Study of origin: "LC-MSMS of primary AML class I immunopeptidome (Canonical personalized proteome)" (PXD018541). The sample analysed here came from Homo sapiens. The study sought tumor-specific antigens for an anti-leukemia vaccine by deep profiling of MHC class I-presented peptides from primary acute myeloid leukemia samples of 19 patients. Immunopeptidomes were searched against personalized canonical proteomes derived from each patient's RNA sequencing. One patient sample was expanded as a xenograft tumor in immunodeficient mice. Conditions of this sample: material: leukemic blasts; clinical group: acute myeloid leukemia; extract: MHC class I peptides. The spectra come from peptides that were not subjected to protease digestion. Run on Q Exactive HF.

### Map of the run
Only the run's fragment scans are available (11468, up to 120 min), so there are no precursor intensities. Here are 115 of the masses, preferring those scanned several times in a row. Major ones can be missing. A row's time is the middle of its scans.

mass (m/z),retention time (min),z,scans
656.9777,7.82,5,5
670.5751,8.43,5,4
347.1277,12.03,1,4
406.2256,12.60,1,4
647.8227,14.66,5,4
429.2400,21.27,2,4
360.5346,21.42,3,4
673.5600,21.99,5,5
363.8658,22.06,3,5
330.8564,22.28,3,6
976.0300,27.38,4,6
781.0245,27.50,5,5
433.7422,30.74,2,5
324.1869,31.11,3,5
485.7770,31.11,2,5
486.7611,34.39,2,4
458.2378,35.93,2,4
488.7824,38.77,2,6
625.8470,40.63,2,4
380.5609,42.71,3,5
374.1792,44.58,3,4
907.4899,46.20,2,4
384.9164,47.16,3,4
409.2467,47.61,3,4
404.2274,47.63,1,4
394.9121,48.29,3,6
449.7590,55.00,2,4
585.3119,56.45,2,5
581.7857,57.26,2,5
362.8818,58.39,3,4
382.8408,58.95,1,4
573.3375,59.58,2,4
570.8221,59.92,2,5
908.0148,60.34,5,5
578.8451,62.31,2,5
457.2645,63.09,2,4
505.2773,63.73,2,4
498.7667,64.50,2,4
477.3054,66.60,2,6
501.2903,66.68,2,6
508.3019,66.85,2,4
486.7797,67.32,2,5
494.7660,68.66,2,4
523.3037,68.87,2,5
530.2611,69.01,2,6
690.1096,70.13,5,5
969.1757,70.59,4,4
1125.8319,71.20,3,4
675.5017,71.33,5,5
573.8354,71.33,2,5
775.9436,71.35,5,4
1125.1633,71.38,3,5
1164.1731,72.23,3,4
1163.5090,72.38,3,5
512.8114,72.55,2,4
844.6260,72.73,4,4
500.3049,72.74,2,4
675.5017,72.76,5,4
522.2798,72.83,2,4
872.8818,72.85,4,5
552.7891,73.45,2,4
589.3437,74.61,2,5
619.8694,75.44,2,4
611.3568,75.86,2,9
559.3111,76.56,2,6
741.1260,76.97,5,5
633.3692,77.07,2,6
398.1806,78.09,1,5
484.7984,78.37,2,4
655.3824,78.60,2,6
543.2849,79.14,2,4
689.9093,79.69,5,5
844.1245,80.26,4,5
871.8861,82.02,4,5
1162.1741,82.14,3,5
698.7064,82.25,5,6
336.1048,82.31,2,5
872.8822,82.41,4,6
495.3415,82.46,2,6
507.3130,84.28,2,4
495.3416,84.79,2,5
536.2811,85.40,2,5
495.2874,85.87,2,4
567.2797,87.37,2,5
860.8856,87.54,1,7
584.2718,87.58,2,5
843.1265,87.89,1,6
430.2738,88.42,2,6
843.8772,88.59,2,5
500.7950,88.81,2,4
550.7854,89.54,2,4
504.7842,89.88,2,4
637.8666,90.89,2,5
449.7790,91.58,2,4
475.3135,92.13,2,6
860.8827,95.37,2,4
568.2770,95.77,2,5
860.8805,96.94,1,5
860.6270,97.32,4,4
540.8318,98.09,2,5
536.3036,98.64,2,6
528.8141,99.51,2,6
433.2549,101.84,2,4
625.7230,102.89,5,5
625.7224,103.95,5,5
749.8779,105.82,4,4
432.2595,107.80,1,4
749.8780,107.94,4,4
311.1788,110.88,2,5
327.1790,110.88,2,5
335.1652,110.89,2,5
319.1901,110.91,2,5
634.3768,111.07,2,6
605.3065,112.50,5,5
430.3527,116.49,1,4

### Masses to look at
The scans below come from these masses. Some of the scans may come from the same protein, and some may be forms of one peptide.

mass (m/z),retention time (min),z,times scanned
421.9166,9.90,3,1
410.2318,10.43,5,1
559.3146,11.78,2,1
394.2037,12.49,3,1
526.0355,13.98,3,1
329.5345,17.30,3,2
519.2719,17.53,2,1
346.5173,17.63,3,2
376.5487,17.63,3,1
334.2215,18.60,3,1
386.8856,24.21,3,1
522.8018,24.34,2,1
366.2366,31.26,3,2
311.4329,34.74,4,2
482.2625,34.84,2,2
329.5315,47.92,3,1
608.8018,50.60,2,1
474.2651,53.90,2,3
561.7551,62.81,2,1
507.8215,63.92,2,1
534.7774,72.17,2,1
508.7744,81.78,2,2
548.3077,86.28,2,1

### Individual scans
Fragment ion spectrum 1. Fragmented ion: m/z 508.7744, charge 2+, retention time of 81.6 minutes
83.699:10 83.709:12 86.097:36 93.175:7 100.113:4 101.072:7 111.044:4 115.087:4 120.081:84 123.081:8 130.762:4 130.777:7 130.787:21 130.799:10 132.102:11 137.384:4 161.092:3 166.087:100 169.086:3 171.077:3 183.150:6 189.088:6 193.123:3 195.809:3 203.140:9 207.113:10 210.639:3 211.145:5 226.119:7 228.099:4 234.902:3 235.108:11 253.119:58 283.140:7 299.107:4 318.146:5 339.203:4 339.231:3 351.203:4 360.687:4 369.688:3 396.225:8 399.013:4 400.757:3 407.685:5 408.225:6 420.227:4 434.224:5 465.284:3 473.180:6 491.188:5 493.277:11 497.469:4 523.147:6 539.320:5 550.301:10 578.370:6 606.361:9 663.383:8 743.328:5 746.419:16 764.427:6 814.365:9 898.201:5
Explained peaks: 166.087 y1, 253.119 y2, 211.145 b2, 339.203 b3, 396.225 b4, 493.277 b5, 606.361 b6, 663.383 b7, 764.427 b8, 235.108 y2-H2O, 746.419 b8-H2O, 183.150 a2, 465.284 a5, 578.370 a6, 161.092 internal TS-CO, 171.077 internal TS-H2O, 189.088 internal TS, 226.119 internal PQ, 283.140 internal PQG, 550.301 internal PQGPLG, 86.097 immonium L/I, 101.072 immonium Q, 120.081 immonium F
What it could be:
* LPQGPLGTSF [0.99]
From: Thioredoxin-interacting protein (TXNIP, Q9H3M7)

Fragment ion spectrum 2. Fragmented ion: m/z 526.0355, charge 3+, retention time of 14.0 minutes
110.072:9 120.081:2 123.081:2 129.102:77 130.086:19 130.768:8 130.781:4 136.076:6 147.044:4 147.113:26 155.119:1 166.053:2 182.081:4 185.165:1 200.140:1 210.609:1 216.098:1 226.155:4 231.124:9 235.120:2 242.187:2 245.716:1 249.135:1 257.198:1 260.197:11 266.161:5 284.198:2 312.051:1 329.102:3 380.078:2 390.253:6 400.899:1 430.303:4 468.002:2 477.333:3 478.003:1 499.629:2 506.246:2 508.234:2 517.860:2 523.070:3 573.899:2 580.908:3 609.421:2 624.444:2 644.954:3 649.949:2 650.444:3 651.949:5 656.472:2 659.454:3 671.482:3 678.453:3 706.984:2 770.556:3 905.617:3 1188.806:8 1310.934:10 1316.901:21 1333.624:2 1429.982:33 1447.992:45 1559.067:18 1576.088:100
Explained peaks: 147.113 y1, 260.197 y2, 430.303 y4, 671.482 y6, 770.556 y7, 1310.934 y11, 1447.992 y12, 266.161 b2, 678.453 b5, 905.617 b7, 573.899 b9^2, 609.421 b10^2, 1316.901 b11, 1429.982 b12, 129.102 y1-H2O, 130.086 y1-NH3, 242.187 y2-H2O, 249.135 b2-NH3, 649.949 b11-H2O^2, 650.444 b11-NH3^2, 706.984 b12-NH3^2, 1576.088 parent, 284.198 internal LAV, 110.072 immonium H
What it could be:
* KHKRKKVKLAVLK [0.99]
From: Ubiquitin-ribosomal protein eS31 fusion protein (RPS27A, P62979)

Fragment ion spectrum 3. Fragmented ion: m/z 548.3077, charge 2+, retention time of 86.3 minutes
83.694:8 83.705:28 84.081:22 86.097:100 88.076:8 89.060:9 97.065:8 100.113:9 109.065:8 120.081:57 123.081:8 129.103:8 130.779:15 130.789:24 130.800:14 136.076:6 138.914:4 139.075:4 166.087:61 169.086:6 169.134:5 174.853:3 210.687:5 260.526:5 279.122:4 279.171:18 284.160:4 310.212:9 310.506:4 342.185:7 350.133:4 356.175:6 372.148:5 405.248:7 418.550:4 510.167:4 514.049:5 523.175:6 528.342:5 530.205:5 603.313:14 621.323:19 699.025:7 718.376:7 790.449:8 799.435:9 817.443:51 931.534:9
Explained peaks: 166.087 y1, 279.171 y2, 405.248 b3, 621.323 b5, 718.376 b6, 817.443 b7, 603.313 b5-H2O, 799.435 b7-H2O, 284.160 internal SPV, 310.212 internal PVL, 84.081 immonium K-NH3, 86.097 immonium L/I, 120.081 immonium F, 136.076 immonium Y
What it could be:
* KYIESPVLF [0.99]
From: Tubulin--tyrosine ligase-like protein 12 (TTLL12, Q14166)

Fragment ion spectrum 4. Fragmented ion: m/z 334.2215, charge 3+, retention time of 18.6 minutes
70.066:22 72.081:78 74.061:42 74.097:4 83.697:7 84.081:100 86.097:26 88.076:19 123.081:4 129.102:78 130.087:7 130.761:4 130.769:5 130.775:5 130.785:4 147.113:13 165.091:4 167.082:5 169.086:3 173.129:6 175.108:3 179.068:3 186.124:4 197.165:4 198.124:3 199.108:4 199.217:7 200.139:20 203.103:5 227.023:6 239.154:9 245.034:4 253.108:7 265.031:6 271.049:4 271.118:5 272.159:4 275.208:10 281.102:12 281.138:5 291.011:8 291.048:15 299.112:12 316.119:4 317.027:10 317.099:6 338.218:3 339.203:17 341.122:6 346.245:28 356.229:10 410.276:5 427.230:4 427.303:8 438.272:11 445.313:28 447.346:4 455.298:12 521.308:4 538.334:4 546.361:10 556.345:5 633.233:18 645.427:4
Explained peaks: 147.113 y1, 74.061 y1^2, 275.208 y2, 346.245 y3, 445.313 y4, 546.361 y5, 645.427 y6, 356.229 b3, 455.298 b4, 556.345 b5, 129.102 y1-H2O, 130.087 y1-NH3, 427.303 y4-H2O, 338.218 b3-H2O, 339.203 b3-NH3, 438.272 b4-NH3, 538.334 b5-H2O, 272.159 internal TVA, 72.081 immonium V, 84.081 immonium K-NH3, 86.097 immonium L/I
What it could be:
* KINVTVAKK [0.99]
From: RNA-binding protein 28 (RBM28, Q9NW13)

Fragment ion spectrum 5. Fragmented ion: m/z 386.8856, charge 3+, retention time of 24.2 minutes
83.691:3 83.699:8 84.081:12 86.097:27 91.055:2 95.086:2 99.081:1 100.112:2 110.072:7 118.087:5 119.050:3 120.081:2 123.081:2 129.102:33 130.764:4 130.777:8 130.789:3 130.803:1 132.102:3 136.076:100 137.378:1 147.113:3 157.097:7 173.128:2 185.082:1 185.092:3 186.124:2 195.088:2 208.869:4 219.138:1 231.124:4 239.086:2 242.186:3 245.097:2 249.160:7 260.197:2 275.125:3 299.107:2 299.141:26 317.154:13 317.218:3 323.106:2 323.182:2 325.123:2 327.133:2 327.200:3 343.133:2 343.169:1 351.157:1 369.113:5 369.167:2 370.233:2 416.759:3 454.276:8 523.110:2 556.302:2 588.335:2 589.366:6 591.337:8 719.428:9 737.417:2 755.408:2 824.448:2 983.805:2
Explained peaks: 132.102 y1, 260.197 y2, 317.218 y3, 454.276 y4, 591.337 y5, 719.428 y6, 416.759 y7^2, 327.133 b2, 242.186 y2-H2O, 299.141 a2, 186.124 internal GK, 195.088 internal HG, 275.125 internal HH, 323.182 internal HGK, 84.081 immonium K-NH3, 86.097 immonium L/I, 110.072 immonium H, 136.076 immonium Y
What it could be:
* YYLKHHGKL [0.99]
From: DNA-binding protein SATB1 (SATB1, Q01826)

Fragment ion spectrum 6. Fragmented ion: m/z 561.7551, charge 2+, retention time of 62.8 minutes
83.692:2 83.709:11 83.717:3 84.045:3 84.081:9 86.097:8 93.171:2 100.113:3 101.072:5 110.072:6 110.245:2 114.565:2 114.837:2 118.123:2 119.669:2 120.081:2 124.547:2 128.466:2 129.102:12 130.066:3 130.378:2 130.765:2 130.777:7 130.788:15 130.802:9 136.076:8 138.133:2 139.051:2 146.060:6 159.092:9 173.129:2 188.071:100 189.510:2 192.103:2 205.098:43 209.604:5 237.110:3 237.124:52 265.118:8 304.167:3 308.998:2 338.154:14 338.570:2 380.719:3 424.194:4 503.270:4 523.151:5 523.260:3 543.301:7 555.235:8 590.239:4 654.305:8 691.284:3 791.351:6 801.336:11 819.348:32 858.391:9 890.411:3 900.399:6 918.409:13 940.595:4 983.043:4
Explained peaks: 205.098 y1, 304.167 y2, 858.391 y8, 265.118 b2, 590.239 b5, 691.284 b6, 819.348 b8, 918.409 b9, 801.336 b8-H2O, 900.399 b9-H2O, 237.124 a2, 791.351 a8, 110.072 immonium H, 136.076 immonium Y, 159.092 immonium W
What it could be:
* TYMGHTGAVW [0.99]
From: Eukaryotic translation initiation factor 3 subunit I (EIF3I, Q13347)

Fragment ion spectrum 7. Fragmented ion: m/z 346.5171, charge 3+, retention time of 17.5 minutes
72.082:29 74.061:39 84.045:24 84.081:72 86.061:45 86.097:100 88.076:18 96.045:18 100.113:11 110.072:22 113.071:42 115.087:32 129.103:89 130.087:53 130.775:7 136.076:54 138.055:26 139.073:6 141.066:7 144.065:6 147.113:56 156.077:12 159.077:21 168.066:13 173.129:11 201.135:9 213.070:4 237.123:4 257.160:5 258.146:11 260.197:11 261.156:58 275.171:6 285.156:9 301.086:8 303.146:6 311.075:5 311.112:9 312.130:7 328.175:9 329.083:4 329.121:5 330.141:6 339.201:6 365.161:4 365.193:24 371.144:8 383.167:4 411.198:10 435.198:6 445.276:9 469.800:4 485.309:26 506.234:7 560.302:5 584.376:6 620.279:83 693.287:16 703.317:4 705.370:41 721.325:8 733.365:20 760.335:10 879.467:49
Explained peaks: 147.113 y1, 74.061 y1^2, 260.197 y2, 445.276 y4, 560.302 y5, 879.467 y7, 159.077 b2, 129.103 y1-H2O, 130.087 y1-NH3, 141.066 b2-H2O, 760.335 b7-H2O, 435.198 internal YRD, 506.234 internal YRDA, 84.081 immonium K-NH3, 86.097 immonium L/I, 136.076 immonium Y
What it could be:
* GTYRDANIK [0.99]
From: KH domain-containing RNA-binding protein QKI (QKI, Q96PU8)

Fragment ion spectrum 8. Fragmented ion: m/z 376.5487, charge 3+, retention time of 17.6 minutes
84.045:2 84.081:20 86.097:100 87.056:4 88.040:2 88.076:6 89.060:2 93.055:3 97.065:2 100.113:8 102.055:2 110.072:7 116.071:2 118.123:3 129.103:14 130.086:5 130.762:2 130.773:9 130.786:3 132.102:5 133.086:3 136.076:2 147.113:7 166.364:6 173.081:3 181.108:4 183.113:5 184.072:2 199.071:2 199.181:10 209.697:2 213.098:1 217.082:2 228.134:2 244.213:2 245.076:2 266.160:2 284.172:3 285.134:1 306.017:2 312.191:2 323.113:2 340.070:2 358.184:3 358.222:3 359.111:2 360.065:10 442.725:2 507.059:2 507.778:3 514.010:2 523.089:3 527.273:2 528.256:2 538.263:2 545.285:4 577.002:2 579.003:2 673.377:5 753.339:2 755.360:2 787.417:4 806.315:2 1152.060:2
Explained peaks: 147.113 y1, 284.172 y2, 545.285 y4, 673.377 y5, 787.417 y6, 507.778 y8^2, 129.103 y1-H2O, 130.086 y1-NH3, 266.160 y2-H2O, 527.273 y4-H2O, 528.256 y4-NH3, 442.725 y7-NH3^2, 199.181 a2, 228.134 internal IN, 285.134 internal FH, 84.081 immonium K-NH3, 86.097 immonium L/I, 87.056 immonium N, 110.072 immonium H
What it could be:
* IINNKNFHK [0.99]
From: Caspase-3 (CASP3, P42574)

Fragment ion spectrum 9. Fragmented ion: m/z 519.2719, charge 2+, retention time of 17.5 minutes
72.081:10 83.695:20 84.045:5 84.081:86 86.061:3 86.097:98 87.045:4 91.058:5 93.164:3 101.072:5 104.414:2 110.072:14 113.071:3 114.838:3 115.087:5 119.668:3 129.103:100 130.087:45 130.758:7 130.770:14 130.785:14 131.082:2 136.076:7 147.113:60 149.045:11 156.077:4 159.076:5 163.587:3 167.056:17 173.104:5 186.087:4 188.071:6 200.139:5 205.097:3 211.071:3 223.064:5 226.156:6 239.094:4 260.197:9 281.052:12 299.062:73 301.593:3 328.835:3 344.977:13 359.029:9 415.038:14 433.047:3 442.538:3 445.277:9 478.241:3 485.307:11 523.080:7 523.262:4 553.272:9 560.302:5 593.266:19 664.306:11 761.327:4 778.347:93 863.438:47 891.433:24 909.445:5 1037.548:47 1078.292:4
Same neutral mass as scan 7, in a different charge state and at about the same time. The peaks in common include scan 7's b2, y1, y2, y4 and y5.
Explained peaks: 147.113 y1, 260.197 y2, 445.277 y4, 560.302 y5, 159.076 b2, 478.241 b4, 593.266 b5, 664.306 b6, 778.347 b7, 891.433 b8, 129.103 y1-H2O, 130.087 y1-NH3, 761.327 b7-NH3, 131.082 a2, 863.438 a8, 84.081 immonium K-NH3, 86.097 immonium L/I, 136.076 immonium Y
What it could be:
* GTYRDANIK [0.99]
From: KH domain-containing RNA-binding protein QKI (QKI, Q96PU8)

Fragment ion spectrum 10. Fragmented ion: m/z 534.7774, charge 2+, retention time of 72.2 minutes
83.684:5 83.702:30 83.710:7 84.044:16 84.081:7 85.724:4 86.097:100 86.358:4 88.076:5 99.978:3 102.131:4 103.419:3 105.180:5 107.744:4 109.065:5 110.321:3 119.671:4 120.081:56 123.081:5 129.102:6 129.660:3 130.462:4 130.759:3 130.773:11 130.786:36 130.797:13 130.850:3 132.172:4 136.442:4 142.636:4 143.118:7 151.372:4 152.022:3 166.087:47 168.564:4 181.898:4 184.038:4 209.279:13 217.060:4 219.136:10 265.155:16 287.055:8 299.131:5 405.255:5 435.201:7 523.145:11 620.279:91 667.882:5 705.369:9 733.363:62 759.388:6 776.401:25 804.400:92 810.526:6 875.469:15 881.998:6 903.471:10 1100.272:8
Explained peaks: 166.087 y1, 265.155 y2, 435.201 b3, 620.279 b5, 733.363 b6, 804.400 b7, 903.471 b8, 705.369 a6, 776.401 a7, 875.469 a8, 84.044 immonium Q-NH3, 86.097 immonium L/I, 120.081 immonium F
What it could be:
* RYDGQIAVF [0.99]
From: Ubiquitin-like modifier-activating enzyme 7 (UBA7, P41226)

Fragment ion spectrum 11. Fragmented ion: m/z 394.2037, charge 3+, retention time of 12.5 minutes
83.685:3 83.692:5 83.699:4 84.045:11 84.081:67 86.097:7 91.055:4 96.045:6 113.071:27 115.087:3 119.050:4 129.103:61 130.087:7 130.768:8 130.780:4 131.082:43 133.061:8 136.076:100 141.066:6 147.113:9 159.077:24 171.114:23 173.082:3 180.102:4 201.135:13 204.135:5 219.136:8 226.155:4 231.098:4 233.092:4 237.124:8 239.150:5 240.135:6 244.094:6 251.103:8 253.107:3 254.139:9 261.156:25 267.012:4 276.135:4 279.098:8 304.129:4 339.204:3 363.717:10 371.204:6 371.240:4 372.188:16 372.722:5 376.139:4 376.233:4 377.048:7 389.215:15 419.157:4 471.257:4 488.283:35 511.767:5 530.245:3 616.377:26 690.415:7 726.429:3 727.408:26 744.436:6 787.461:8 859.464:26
Explained peaks: 147.113 y1, 204.135 y2, 261.156 y3, 131.082 y3^2, 389.215 y4, 488.283 y5, 616.377 y6, 744.436 y7, 372.722 y7^2, 859.464 y8, 511.767 y9^2, 159.077 b2, 129.103 y1-H2O, 130.087 y1-NH3, 371.204 y4-H2O, 372.188 y4-NH3, 471.257 y5-NH3, 727.408 y7-NH3, 141.066 b2-H2O, 304.129 b3-H2O, 419.157 b4-H2O, 244.094 internal DQ, 251.103 internal YD-CO, 279.098 internal YD, 84.045 immonium Q-NH3, 84.081 immonium K-NH3, 136.076 immonium Y
What it could be:
* GTYDQKVQGGK [0.99]
From: Tubulin polymerization-promoting protein (TPPP, O94811)

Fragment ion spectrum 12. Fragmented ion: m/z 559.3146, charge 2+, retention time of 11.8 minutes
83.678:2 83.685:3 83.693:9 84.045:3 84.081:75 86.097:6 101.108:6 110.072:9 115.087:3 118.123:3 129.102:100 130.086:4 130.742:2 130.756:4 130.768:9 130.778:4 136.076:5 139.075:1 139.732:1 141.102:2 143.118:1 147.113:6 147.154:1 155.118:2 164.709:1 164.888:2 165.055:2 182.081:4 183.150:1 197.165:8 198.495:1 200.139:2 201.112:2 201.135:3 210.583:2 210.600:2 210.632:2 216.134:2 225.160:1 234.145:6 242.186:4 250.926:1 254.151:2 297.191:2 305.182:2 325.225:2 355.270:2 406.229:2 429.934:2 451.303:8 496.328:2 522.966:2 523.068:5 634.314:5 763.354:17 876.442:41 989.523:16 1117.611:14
Explained peaks: 147.113 y1, 234.145 y2, 305.182 y3, 406.229 y4, 634.314 y6, 763.354 y7, 876.442 y8, 989.523 y9, 242.186 b2, 355.270 b3, 129.102 y1-H2O, 130.086 y1-NH3, 216.134 y2-H2O, 225.160 b2-NH3, 101.108 a1, 84.045 immonium E-H2O, 84.081 immonium K-NH3, 86.097 immonium L/I
What it could be:
* KIIENNTASK [0.99]
From: Probable ATP-dependent RNA helicase DDX60 (DDX60, Q8IY21)

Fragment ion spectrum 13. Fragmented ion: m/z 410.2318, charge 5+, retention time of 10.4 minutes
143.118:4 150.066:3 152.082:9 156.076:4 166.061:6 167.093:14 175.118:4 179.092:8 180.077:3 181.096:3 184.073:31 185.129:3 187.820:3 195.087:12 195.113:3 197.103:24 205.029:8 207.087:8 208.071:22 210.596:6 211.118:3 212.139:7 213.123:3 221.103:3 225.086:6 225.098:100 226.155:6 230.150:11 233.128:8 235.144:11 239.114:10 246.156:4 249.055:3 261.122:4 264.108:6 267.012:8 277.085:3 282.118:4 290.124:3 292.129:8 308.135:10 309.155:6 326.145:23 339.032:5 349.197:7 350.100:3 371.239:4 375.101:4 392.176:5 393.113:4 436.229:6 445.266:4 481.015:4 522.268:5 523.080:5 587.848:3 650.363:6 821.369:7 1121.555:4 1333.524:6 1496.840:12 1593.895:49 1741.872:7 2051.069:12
Explained peaks: 246.156 y2, 522.268 y4, 650.363 y5, 445.266 y11^3, 1496.840 y12, 1593.895 y13, 225.098 b2, 326.145 b3, 207.087 b2-H2O, 308.135 b3-H2O, 436.229 b4-H2O, 197.103 a2, 211.118 internal HT-CO, 212.139 internal TK-H2O, 221.103 internal HT-H2O, 226.155 internal KP, 230.150 internal TK, 233.128 internal PY-CO, 239.114 internal HT, 261.122 internal PY
What it could be:
* SHTKPYVRSKGRKFERA [0.99]
From: Large ribosomal subunit protein eL18 (RPL18, Q07020)

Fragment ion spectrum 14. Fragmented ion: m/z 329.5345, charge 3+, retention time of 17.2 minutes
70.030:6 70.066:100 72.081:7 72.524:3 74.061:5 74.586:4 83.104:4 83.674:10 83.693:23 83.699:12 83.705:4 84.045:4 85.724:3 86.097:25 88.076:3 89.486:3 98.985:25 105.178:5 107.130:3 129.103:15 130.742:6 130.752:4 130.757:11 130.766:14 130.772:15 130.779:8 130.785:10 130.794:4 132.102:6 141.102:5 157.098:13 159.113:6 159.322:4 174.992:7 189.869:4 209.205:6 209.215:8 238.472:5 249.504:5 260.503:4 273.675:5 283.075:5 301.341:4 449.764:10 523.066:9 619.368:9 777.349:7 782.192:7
Explained peaks: -
What it could be: no reliable match

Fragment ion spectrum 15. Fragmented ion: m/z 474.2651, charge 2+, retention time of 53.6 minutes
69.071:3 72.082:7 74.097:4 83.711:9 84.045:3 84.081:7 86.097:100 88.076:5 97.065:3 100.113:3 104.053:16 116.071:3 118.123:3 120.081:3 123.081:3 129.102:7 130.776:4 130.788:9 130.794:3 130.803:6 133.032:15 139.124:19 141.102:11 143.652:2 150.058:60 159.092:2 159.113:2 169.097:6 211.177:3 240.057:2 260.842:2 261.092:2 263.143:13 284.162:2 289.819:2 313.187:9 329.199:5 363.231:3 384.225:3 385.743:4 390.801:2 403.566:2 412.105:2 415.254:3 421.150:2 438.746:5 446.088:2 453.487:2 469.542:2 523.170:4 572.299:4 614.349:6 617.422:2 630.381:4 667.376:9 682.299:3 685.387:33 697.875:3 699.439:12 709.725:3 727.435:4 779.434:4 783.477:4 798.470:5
Explained peaks: 150.058 y1, 263.143 y2, 779.434 y7, 438.746 y8^2, 169.097 b2, 384.225 b4, 572.299 b6, 685.387 b7, 798.470 b8, 667.376 b7-H2O, 141.102 a2, 313.187 internal PSK, 415.254 internal TSLI, 614.349 internal PSKTSL, 84.081 immonium K-NH3, 86.097 immonium L/I, 104.053 immonium M
What it could be:
* APSKTSLIM [0.99]
From: Forkhead box protein P1 (FOXP1, Q9H334)

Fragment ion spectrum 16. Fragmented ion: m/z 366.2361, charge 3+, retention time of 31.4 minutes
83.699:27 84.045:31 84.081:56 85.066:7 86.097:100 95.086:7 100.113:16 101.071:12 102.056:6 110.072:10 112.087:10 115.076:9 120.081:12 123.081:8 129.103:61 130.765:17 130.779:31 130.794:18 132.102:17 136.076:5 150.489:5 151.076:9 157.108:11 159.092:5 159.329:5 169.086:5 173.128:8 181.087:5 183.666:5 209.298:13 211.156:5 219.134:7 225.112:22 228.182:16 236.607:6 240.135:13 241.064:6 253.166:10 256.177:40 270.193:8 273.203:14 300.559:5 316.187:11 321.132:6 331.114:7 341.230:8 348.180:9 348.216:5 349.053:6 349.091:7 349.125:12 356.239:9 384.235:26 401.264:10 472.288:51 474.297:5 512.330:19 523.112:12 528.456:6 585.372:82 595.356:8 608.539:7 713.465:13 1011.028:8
Explained peaks: 132.102 y1, 219.134 y2, 316.187 y3, 472.288 y4, 585.372 y5, 713.465 y6, 256.177 b2, 384.235 b3, 512.330 b4, 474.297 b8-H2O^2, 228.182 a2, 356.239 a3, 84.045 immonium Q-NH3, 84.081 immonium K-NH3, 86.097 immonium L/I, 101.071 immonium Q, 112.087 immonium R-NH3
What it could be:
* RVQKIRPSI [0.99]
From: Thioredoxin-interacting protein (TXNIP, Q9H3M7)

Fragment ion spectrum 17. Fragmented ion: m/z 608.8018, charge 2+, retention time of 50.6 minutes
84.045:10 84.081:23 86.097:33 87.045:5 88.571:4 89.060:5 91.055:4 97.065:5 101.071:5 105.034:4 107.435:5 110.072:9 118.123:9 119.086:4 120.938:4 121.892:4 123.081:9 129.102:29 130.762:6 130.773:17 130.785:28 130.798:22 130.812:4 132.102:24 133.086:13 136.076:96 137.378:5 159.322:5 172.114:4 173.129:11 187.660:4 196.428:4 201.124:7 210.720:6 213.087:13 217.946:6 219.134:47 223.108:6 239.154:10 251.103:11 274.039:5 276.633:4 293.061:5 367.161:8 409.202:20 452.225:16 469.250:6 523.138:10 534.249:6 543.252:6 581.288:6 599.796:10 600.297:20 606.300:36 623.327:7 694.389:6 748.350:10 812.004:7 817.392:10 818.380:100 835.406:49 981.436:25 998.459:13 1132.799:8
Explained peaks: 132.102 y1, 219.134 y2, 748.350 y7, 469.250 b4, 623.327 b6, 835.406 b8, 998.459 b9, 543.252 b10^2, 201.124 y2-H2O, 452.225 b4-NH3, 606.300 b6-NH3, 817.392 b8-H2O, 818.380 b8-NH3, 409.202 b8-H2O^2, 981.436 b9-NH3, 534.249 b10-H2O^2, 101.071 a1, 599.796 parent-H2O^2, 600.297 parent-NH3^2, 213.087 internal PD, 223.108 internal YS-CO, 251.103 internal YS, 367.161 internal PGPD, 84.045 immonium Q-NH3, 86.097 immonium L/I, 136.076 immonium Y
What it could be:
* QPRSPGPDYSL [0.99]
From: Zinc finger protein Gfi-1 (GFI1, Q99684)

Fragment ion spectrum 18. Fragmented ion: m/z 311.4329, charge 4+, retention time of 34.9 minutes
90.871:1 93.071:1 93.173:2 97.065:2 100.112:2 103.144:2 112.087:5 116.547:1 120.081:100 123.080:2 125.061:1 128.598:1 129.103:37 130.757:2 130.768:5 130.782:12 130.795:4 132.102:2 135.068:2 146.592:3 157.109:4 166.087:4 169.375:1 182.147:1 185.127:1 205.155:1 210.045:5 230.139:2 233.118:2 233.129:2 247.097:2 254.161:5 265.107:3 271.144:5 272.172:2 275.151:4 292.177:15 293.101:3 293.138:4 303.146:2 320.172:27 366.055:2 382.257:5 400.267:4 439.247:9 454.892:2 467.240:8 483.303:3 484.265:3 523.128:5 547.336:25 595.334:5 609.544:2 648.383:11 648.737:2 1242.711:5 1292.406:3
Explained peaks: 166.087 y1, 547.336 y4, 648.383 y5, 320.172 b2, 467.240 b3, 595.334 b4, 303.146 b2-NH3, 292.177 a2, 439.247 a3, 1242.711 parent, 254.161 internal PR, 382.257 internal PRK, 483.303 internal KTPR, 112.087 immonium R-NH3, 120.081 immonium F
What it could be:
* RYFKTPRKF [0.99]
From: Cip1-interacting zinc finger protein (CIZ1, Q9ULV3)

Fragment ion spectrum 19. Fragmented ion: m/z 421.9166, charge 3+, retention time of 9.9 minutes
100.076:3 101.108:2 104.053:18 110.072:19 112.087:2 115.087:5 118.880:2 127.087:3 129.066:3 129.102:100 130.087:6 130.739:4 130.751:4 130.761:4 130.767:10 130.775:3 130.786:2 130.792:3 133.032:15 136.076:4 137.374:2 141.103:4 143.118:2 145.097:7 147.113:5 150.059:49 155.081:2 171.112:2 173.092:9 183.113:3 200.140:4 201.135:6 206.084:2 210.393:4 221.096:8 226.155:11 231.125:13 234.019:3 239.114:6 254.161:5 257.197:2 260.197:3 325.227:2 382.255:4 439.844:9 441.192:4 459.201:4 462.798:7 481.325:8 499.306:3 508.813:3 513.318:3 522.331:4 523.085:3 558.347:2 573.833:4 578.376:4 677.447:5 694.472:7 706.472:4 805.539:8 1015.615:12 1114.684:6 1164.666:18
Explained peaks: 150.059 y1, 221.096 y2, 459.201 y4, 1164.666 y10, 481.325 b4, 578.376 b5, 677.447 b6, 805.539 b7, 522.331 b9^2, 1114.684 b10, 441.192 y4-H2O, 573.833 y10-H2O^2, 462.798 b8-H2O^2, 513.318 b9-H2O^2, 382.255 internal PRK, 706.472 internal PRKPVK, 101.108 immonium K, 104.053 immonium M, 110.072 immonium H, 112.087 immonium R-NH3
What it could be:
* VPRKPVKHTAM [0.99]
From: Filamin-A (FLNA, P21333)

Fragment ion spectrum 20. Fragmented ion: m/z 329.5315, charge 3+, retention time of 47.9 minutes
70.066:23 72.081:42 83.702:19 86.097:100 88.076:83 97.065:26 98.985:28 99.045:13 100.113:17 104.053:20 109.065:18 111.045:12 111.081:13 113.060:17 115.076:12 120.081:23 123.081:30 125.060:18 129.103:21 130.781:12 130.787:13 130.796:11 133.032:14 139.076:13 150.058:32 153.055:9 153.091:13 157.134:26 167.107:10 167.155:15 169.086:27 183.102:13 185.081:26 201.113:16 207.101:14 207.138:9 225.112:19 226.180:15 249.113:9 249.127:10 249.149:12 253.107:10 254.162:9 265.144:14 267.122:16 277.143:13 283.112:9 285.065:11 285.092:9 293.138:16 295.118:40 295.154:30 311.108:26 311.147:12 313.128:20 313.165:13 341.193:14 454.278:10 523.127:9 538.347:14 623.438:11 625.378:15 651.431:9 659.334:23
Explained peaks: 150.058 y1, 249.127 y2, 341.193 b3, 625.378 b6, 538.347 internal PRVGK, 651.431 internal PRVGKI, 70.066 immonium P, 72.081 immonium V, 86.097 immonium L/I, 104.053 immonium M
What it could be:
* SPRVGKIVM [0.99]
From: Aldehyde dehydrogenase family 3 member B1 (ALDH3B1, P43353) (or a close relative)

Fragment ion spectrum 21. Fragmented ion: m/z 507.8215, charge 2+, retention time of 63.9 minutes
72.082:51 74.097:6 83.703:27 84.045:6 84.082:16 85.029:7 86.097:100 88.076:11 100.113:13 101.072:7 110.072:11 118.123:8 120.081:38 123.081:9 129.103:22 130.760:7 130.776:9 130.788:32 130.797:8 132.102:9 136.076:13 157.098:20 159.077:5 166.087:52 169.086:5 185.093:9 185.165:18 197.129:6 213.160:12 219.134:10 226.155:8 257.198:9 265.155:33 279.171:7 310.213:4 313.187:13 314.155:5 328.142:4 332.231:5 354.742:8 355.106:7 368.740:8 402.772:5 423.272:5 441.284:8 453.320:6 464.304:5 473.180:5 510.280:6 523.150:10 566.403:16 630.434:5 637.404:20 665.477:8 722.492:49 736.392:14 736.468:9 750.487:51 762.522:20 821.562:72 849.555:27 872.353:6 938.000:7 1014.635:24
Explained peaks: 166.087 y1, 265.155 y2, 464.304 y8^2, 185.093 b2, 313.187 b3, 441.284 b4, 637.404 b6, 750.487 b7, 849.555 b8, 423.272 b4-H2O, 157.098 a2, 722.492 a7, 821.562 a8, 1014.635 parent, 185.165 internal VI-CO, 197.129 internal PV, 213.160 internal VI, 226.155 internal PK, 257.198 internal KK, 310.213 internal PVI, 453.320 internal KKPV, 72.082 immonium V, 84.082 immonium K-NH3, 86.097 immonium L/I, 120.081 immonium F
What it could be:
* SPKKPVIVF [0.99]
From: U5 small nuclear ribonucleoprotein 200 kDa helicase (SNRNP200, O75643)

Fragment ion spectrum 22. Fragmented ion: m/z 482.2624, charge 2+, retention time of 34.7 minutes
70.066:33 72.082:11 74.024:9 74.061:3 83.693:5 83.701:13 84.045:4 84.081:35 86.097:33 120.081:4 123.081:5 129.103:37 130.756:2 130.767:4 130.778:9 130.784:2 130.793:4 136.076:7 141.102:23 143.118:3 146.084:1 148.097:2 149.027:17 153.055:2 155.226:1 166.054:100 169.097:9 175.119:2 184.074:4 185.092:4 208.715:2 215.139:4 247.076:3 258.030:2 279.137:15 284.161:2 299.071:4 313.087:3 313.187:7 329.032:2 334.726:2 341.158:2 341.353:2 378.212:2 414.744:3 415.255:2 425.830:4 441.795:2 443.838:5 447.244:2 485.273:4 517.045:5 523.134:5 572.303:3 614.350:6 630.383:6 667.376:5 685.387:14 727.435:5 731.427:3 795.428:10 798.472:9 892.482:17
Relative to scan 15, this peptide measures about 15.99 Da heavier. The peaks in common include that scan's b2, b6, b7 and b8. Moved by the same mass: that scan's y1 to 166.054, y2 to 279.137, y7 to 795.428.
Explained peaks: 166.054 y1, 279.137 y2, 795.428 y7, 892.482 y8, 169.097 b2, 485.273 b5, 572.303 b6, 685.387 b7, 798.472 b8, 215.139 y2-CH4SO, 415.255 y4-CH4SO, 731.427 y7-CH4SO, 667.376 b7-H2O, 141.102 a2, 185.092 internal PS, 313.187 internal PSK, 614.350 internal PSKTSL, 70.066 immonium P, 74.061 immonium T, 84.081 immonium K-NH3, 86.097 immonium L/I
What it could be:
* APSKTSLIM[Oxidation] [0.99]
From: Forkhead box protein P1 (FOXP1, Q9H334)

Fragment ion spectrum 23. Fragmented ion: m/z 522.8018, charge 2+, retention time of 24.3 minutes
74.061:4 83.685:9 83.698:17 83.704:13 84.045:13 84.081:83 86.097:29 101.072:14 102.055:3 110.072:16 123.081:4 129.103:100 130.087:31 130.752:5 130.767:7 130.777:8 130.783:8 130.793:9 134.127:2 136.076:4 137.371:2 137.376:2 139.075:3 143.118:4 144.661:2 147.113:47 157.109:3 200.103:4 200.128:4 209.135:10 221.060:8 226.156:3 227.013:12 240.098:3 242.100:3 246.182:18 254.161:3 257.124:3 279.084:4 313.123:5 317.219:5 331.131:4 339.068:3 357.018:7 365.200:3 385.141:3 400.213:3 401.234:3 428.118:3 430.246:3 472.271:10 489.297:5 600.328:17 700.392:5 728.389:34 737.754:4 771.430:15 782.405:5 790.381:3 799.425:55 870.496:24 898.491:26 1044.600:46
Explained peaks: 147.113 y1, 246.182 y2, 317.219 y3, 401.234 b3, 472.271 b4, 600.328 b5, 728.389 b6, 799.425 b7, 400.213 b7^2, 898.491 b8, 129.103 y1-H2O, 130.087 y1-NH3, 782.405 b7-NH3, 700.392 a6, 771.430 a7, 870.496 a8, 1044.600 parent, 84.045 immonium Q-NH3, 84.081 immonium K-NH3, 86.097 immonium L/I, 101.072 immonium Q
What it could be:
* RMLAQQAVK [0.99]
From: Dolichyl-diphosphooligosaccharide--protein glycosyltransferase subunit 2 (RPN2, P04844)

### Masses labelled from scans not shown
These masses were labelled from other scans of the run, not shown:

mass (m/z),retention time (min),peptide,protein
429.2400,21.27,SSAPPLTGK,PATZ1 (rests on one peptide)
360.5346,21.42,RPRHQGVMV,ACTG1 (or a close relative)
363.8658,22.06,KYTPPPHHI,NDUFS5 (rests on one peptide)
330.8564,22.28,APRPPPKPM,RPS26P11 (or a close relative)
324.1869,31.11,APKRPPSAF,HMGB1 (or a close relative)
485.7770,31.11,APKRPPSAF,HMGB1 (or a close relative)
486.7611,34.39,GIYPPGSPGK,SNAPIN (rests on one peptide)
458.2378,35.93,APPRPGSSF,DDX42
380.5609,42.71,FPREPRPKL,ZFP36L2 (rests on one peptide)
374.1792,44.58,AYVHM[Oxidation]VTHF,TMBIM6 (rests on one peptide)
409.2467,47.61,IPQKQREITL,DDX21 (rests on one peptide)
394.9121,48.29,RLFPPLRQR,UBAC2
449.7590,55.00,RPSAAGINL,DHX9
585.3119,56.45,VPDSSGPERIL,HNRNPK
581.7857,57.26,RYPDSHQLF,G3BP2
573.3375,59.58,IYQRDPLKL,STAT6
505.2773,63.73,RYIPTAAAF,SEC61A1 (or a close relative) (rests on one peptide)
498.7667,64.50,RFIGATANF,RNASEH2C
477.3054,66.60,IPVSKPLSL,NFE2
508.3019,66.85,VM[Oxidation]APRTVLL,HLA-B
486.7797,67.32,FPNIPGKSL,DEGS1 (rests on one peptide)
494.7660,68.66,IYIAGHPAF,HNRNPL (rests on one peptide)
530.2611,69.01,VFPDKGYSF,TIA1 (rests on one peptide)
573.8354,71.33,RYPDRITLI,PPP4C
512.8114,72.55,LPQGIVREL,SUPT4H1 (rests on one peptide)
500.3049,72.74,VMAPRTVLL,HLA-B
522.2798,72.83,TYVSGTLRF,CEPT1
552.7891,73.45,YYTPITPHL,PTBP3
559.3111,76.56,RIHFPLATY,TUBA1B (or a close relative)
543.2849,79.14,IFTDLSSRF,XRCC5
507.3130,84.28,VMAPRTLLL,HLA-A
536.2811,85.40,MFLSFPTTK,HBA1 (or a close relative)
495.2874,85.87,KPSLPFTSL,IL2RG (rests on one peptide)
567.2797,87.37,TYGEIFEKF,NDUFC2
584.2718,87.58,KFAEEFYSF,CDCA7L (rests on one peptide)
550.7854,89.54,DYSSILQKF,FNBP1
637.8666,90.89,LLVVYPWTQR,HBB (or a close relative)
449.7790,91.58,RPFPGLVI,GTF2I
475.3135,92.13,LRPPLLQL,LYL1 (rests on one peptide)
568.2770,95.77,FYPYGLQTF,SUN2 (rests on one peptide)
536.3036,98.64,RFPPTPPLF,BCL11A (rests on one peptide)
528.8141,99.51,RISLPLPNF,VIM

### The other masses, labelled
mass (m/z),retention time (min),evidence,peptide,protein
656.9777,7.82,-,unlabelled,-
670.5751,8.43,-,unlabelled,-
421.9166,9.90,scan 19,VPRKPVKHTAM,FLNA
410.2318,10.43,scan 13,SHTKPYVRSKGRKFERA,RPL18
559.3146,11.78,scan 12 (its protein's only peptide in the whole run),KIIENNTASK,DDX60 (rests on one peptide)
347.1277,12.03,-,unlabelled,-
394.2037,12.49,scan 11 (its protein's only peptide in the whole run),GTYDQKVQGGK,TPPP (rests on one peptide)
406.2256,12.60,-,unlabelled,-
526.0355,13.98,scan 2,KHKRKKVKLAVLK,RPS27A
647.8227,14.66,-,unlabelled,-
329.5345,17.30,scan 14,unlabelled,-
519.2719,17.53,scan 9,GTYRDANIK,QKI
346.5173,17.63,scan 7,GTYRDANIK,QKI
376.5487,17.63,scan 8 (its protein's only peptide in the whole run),IINNKNFHK,CASP3 (rests on one peptide)
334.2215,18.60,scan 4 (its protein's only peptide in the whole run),KINVTVAKK,RBM28 (rests on one peptide)
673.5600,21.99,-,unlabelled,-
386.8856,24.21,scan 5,YYLKHHGKL,SATB1
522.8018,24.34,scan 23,RMLAQQAVK,RPN2
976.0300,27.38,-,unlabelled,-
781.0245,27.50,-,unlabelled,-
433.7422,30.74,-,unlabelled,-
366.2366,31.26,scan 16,RVQKIRPSI,TXNIP
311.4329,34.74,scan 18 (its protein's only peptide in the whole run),RYFKTPRKF,CIZ1 (rests on one peptide)
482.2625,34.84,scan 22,APSKTSLIM[Oxidation],FOXP1
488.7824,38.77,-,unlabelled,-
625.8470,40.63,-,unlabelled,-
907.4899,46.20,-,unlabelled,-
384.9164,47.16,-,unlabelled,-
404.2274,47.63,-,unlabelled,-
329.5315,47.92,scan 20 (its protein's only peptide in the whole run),SPRVGKIVM,ALDH3B1 (or a close relative) (rests on one peptide)
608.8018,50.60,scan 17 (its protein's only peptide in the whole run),QPRSPGPDYSL,GFI1 (rests on one peptide)
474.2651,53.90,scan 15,APSKTSLIM,FOXP1
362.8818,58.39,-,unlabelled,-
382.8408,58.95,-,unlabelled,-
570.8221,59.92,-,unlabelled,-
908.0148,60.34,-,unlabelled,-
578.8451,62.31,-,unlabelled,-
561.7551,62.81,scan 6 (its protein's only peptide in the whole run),TYMGHTGAVW,EIF3I (rests on one peptide)
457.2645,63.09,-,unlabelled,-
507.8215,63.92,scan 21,SPKKPVIVF,SNRNP200
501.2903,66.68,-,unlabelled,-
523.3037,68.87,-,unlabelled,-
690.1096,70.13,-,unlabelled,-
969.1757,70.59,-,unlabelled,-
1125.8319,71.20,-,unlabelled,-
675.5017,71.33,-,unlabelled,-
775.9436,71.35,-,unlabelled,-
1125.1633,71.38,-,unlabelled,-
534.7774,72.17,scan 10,RYDGQIAVF,UBA7
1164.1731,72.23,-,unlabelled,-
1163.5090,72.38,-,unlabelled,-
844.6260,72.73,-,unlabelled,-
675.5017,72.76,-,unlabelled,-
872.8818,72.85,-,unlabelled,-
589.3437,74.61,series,"probably a PEG-type polymer or detergent, one of a series with steps of C2H4O",-
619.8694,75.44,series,"probably a PEG-type polymer or detergent, one of a series with steps of C2H4O",-
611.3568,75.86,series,"probably a PEG-type polymer or detergent, one of a series with steps of C2H4O",-
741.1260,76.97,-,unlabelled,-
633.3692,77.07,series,"probably a PEG-type polymer or detergent, one of a series with steps of C2H4O",-
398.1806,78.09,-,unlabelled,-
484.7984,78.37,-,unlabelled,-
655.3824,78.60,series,"probably a PEG-type polymer or detergent, one of a series with steps of C2H4O",-
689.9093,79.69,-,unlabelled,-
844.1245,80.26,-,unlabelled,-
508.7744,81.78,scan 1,LPQGPLGTSF,TXNIP
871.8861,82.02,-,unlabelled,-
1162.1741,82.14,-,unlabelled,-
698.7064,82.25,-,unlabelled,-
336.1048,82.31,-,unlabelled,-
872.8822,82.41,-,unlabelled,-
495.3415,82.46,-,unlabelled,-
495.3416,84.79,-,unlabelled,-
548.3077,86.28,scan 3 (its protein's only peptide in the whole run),KYIESPVLF,TTLL12 (rests on one peptide)
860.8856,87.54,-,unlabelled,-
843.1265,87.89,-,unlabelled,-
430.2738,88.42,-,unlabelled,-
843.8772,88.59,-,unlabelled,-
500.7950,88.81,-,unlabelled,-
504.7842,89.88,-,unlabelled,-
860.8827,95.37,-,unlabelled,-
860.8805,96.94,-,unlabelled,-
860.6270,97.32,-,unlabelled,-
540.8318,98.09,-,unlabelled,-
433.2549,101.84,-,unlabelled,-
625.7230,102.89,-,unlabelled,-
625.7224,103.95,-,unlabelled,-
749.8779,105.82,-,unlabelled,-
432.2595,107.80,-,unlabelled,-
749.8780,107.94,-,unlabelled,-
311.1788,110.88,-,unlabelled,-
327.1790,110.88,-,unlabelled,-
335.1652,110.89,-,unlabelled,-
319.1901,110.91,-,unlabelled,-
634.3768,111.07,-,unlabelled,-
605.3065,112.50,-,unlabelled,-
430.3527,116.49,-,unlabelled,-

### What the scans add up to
- Scans 1 and 16: 2 peptides of Thioredoxin-interacting protein (TXNIP, Q9H3M7). These scans cover residues 105-114 and 256-264 of its 391 residues.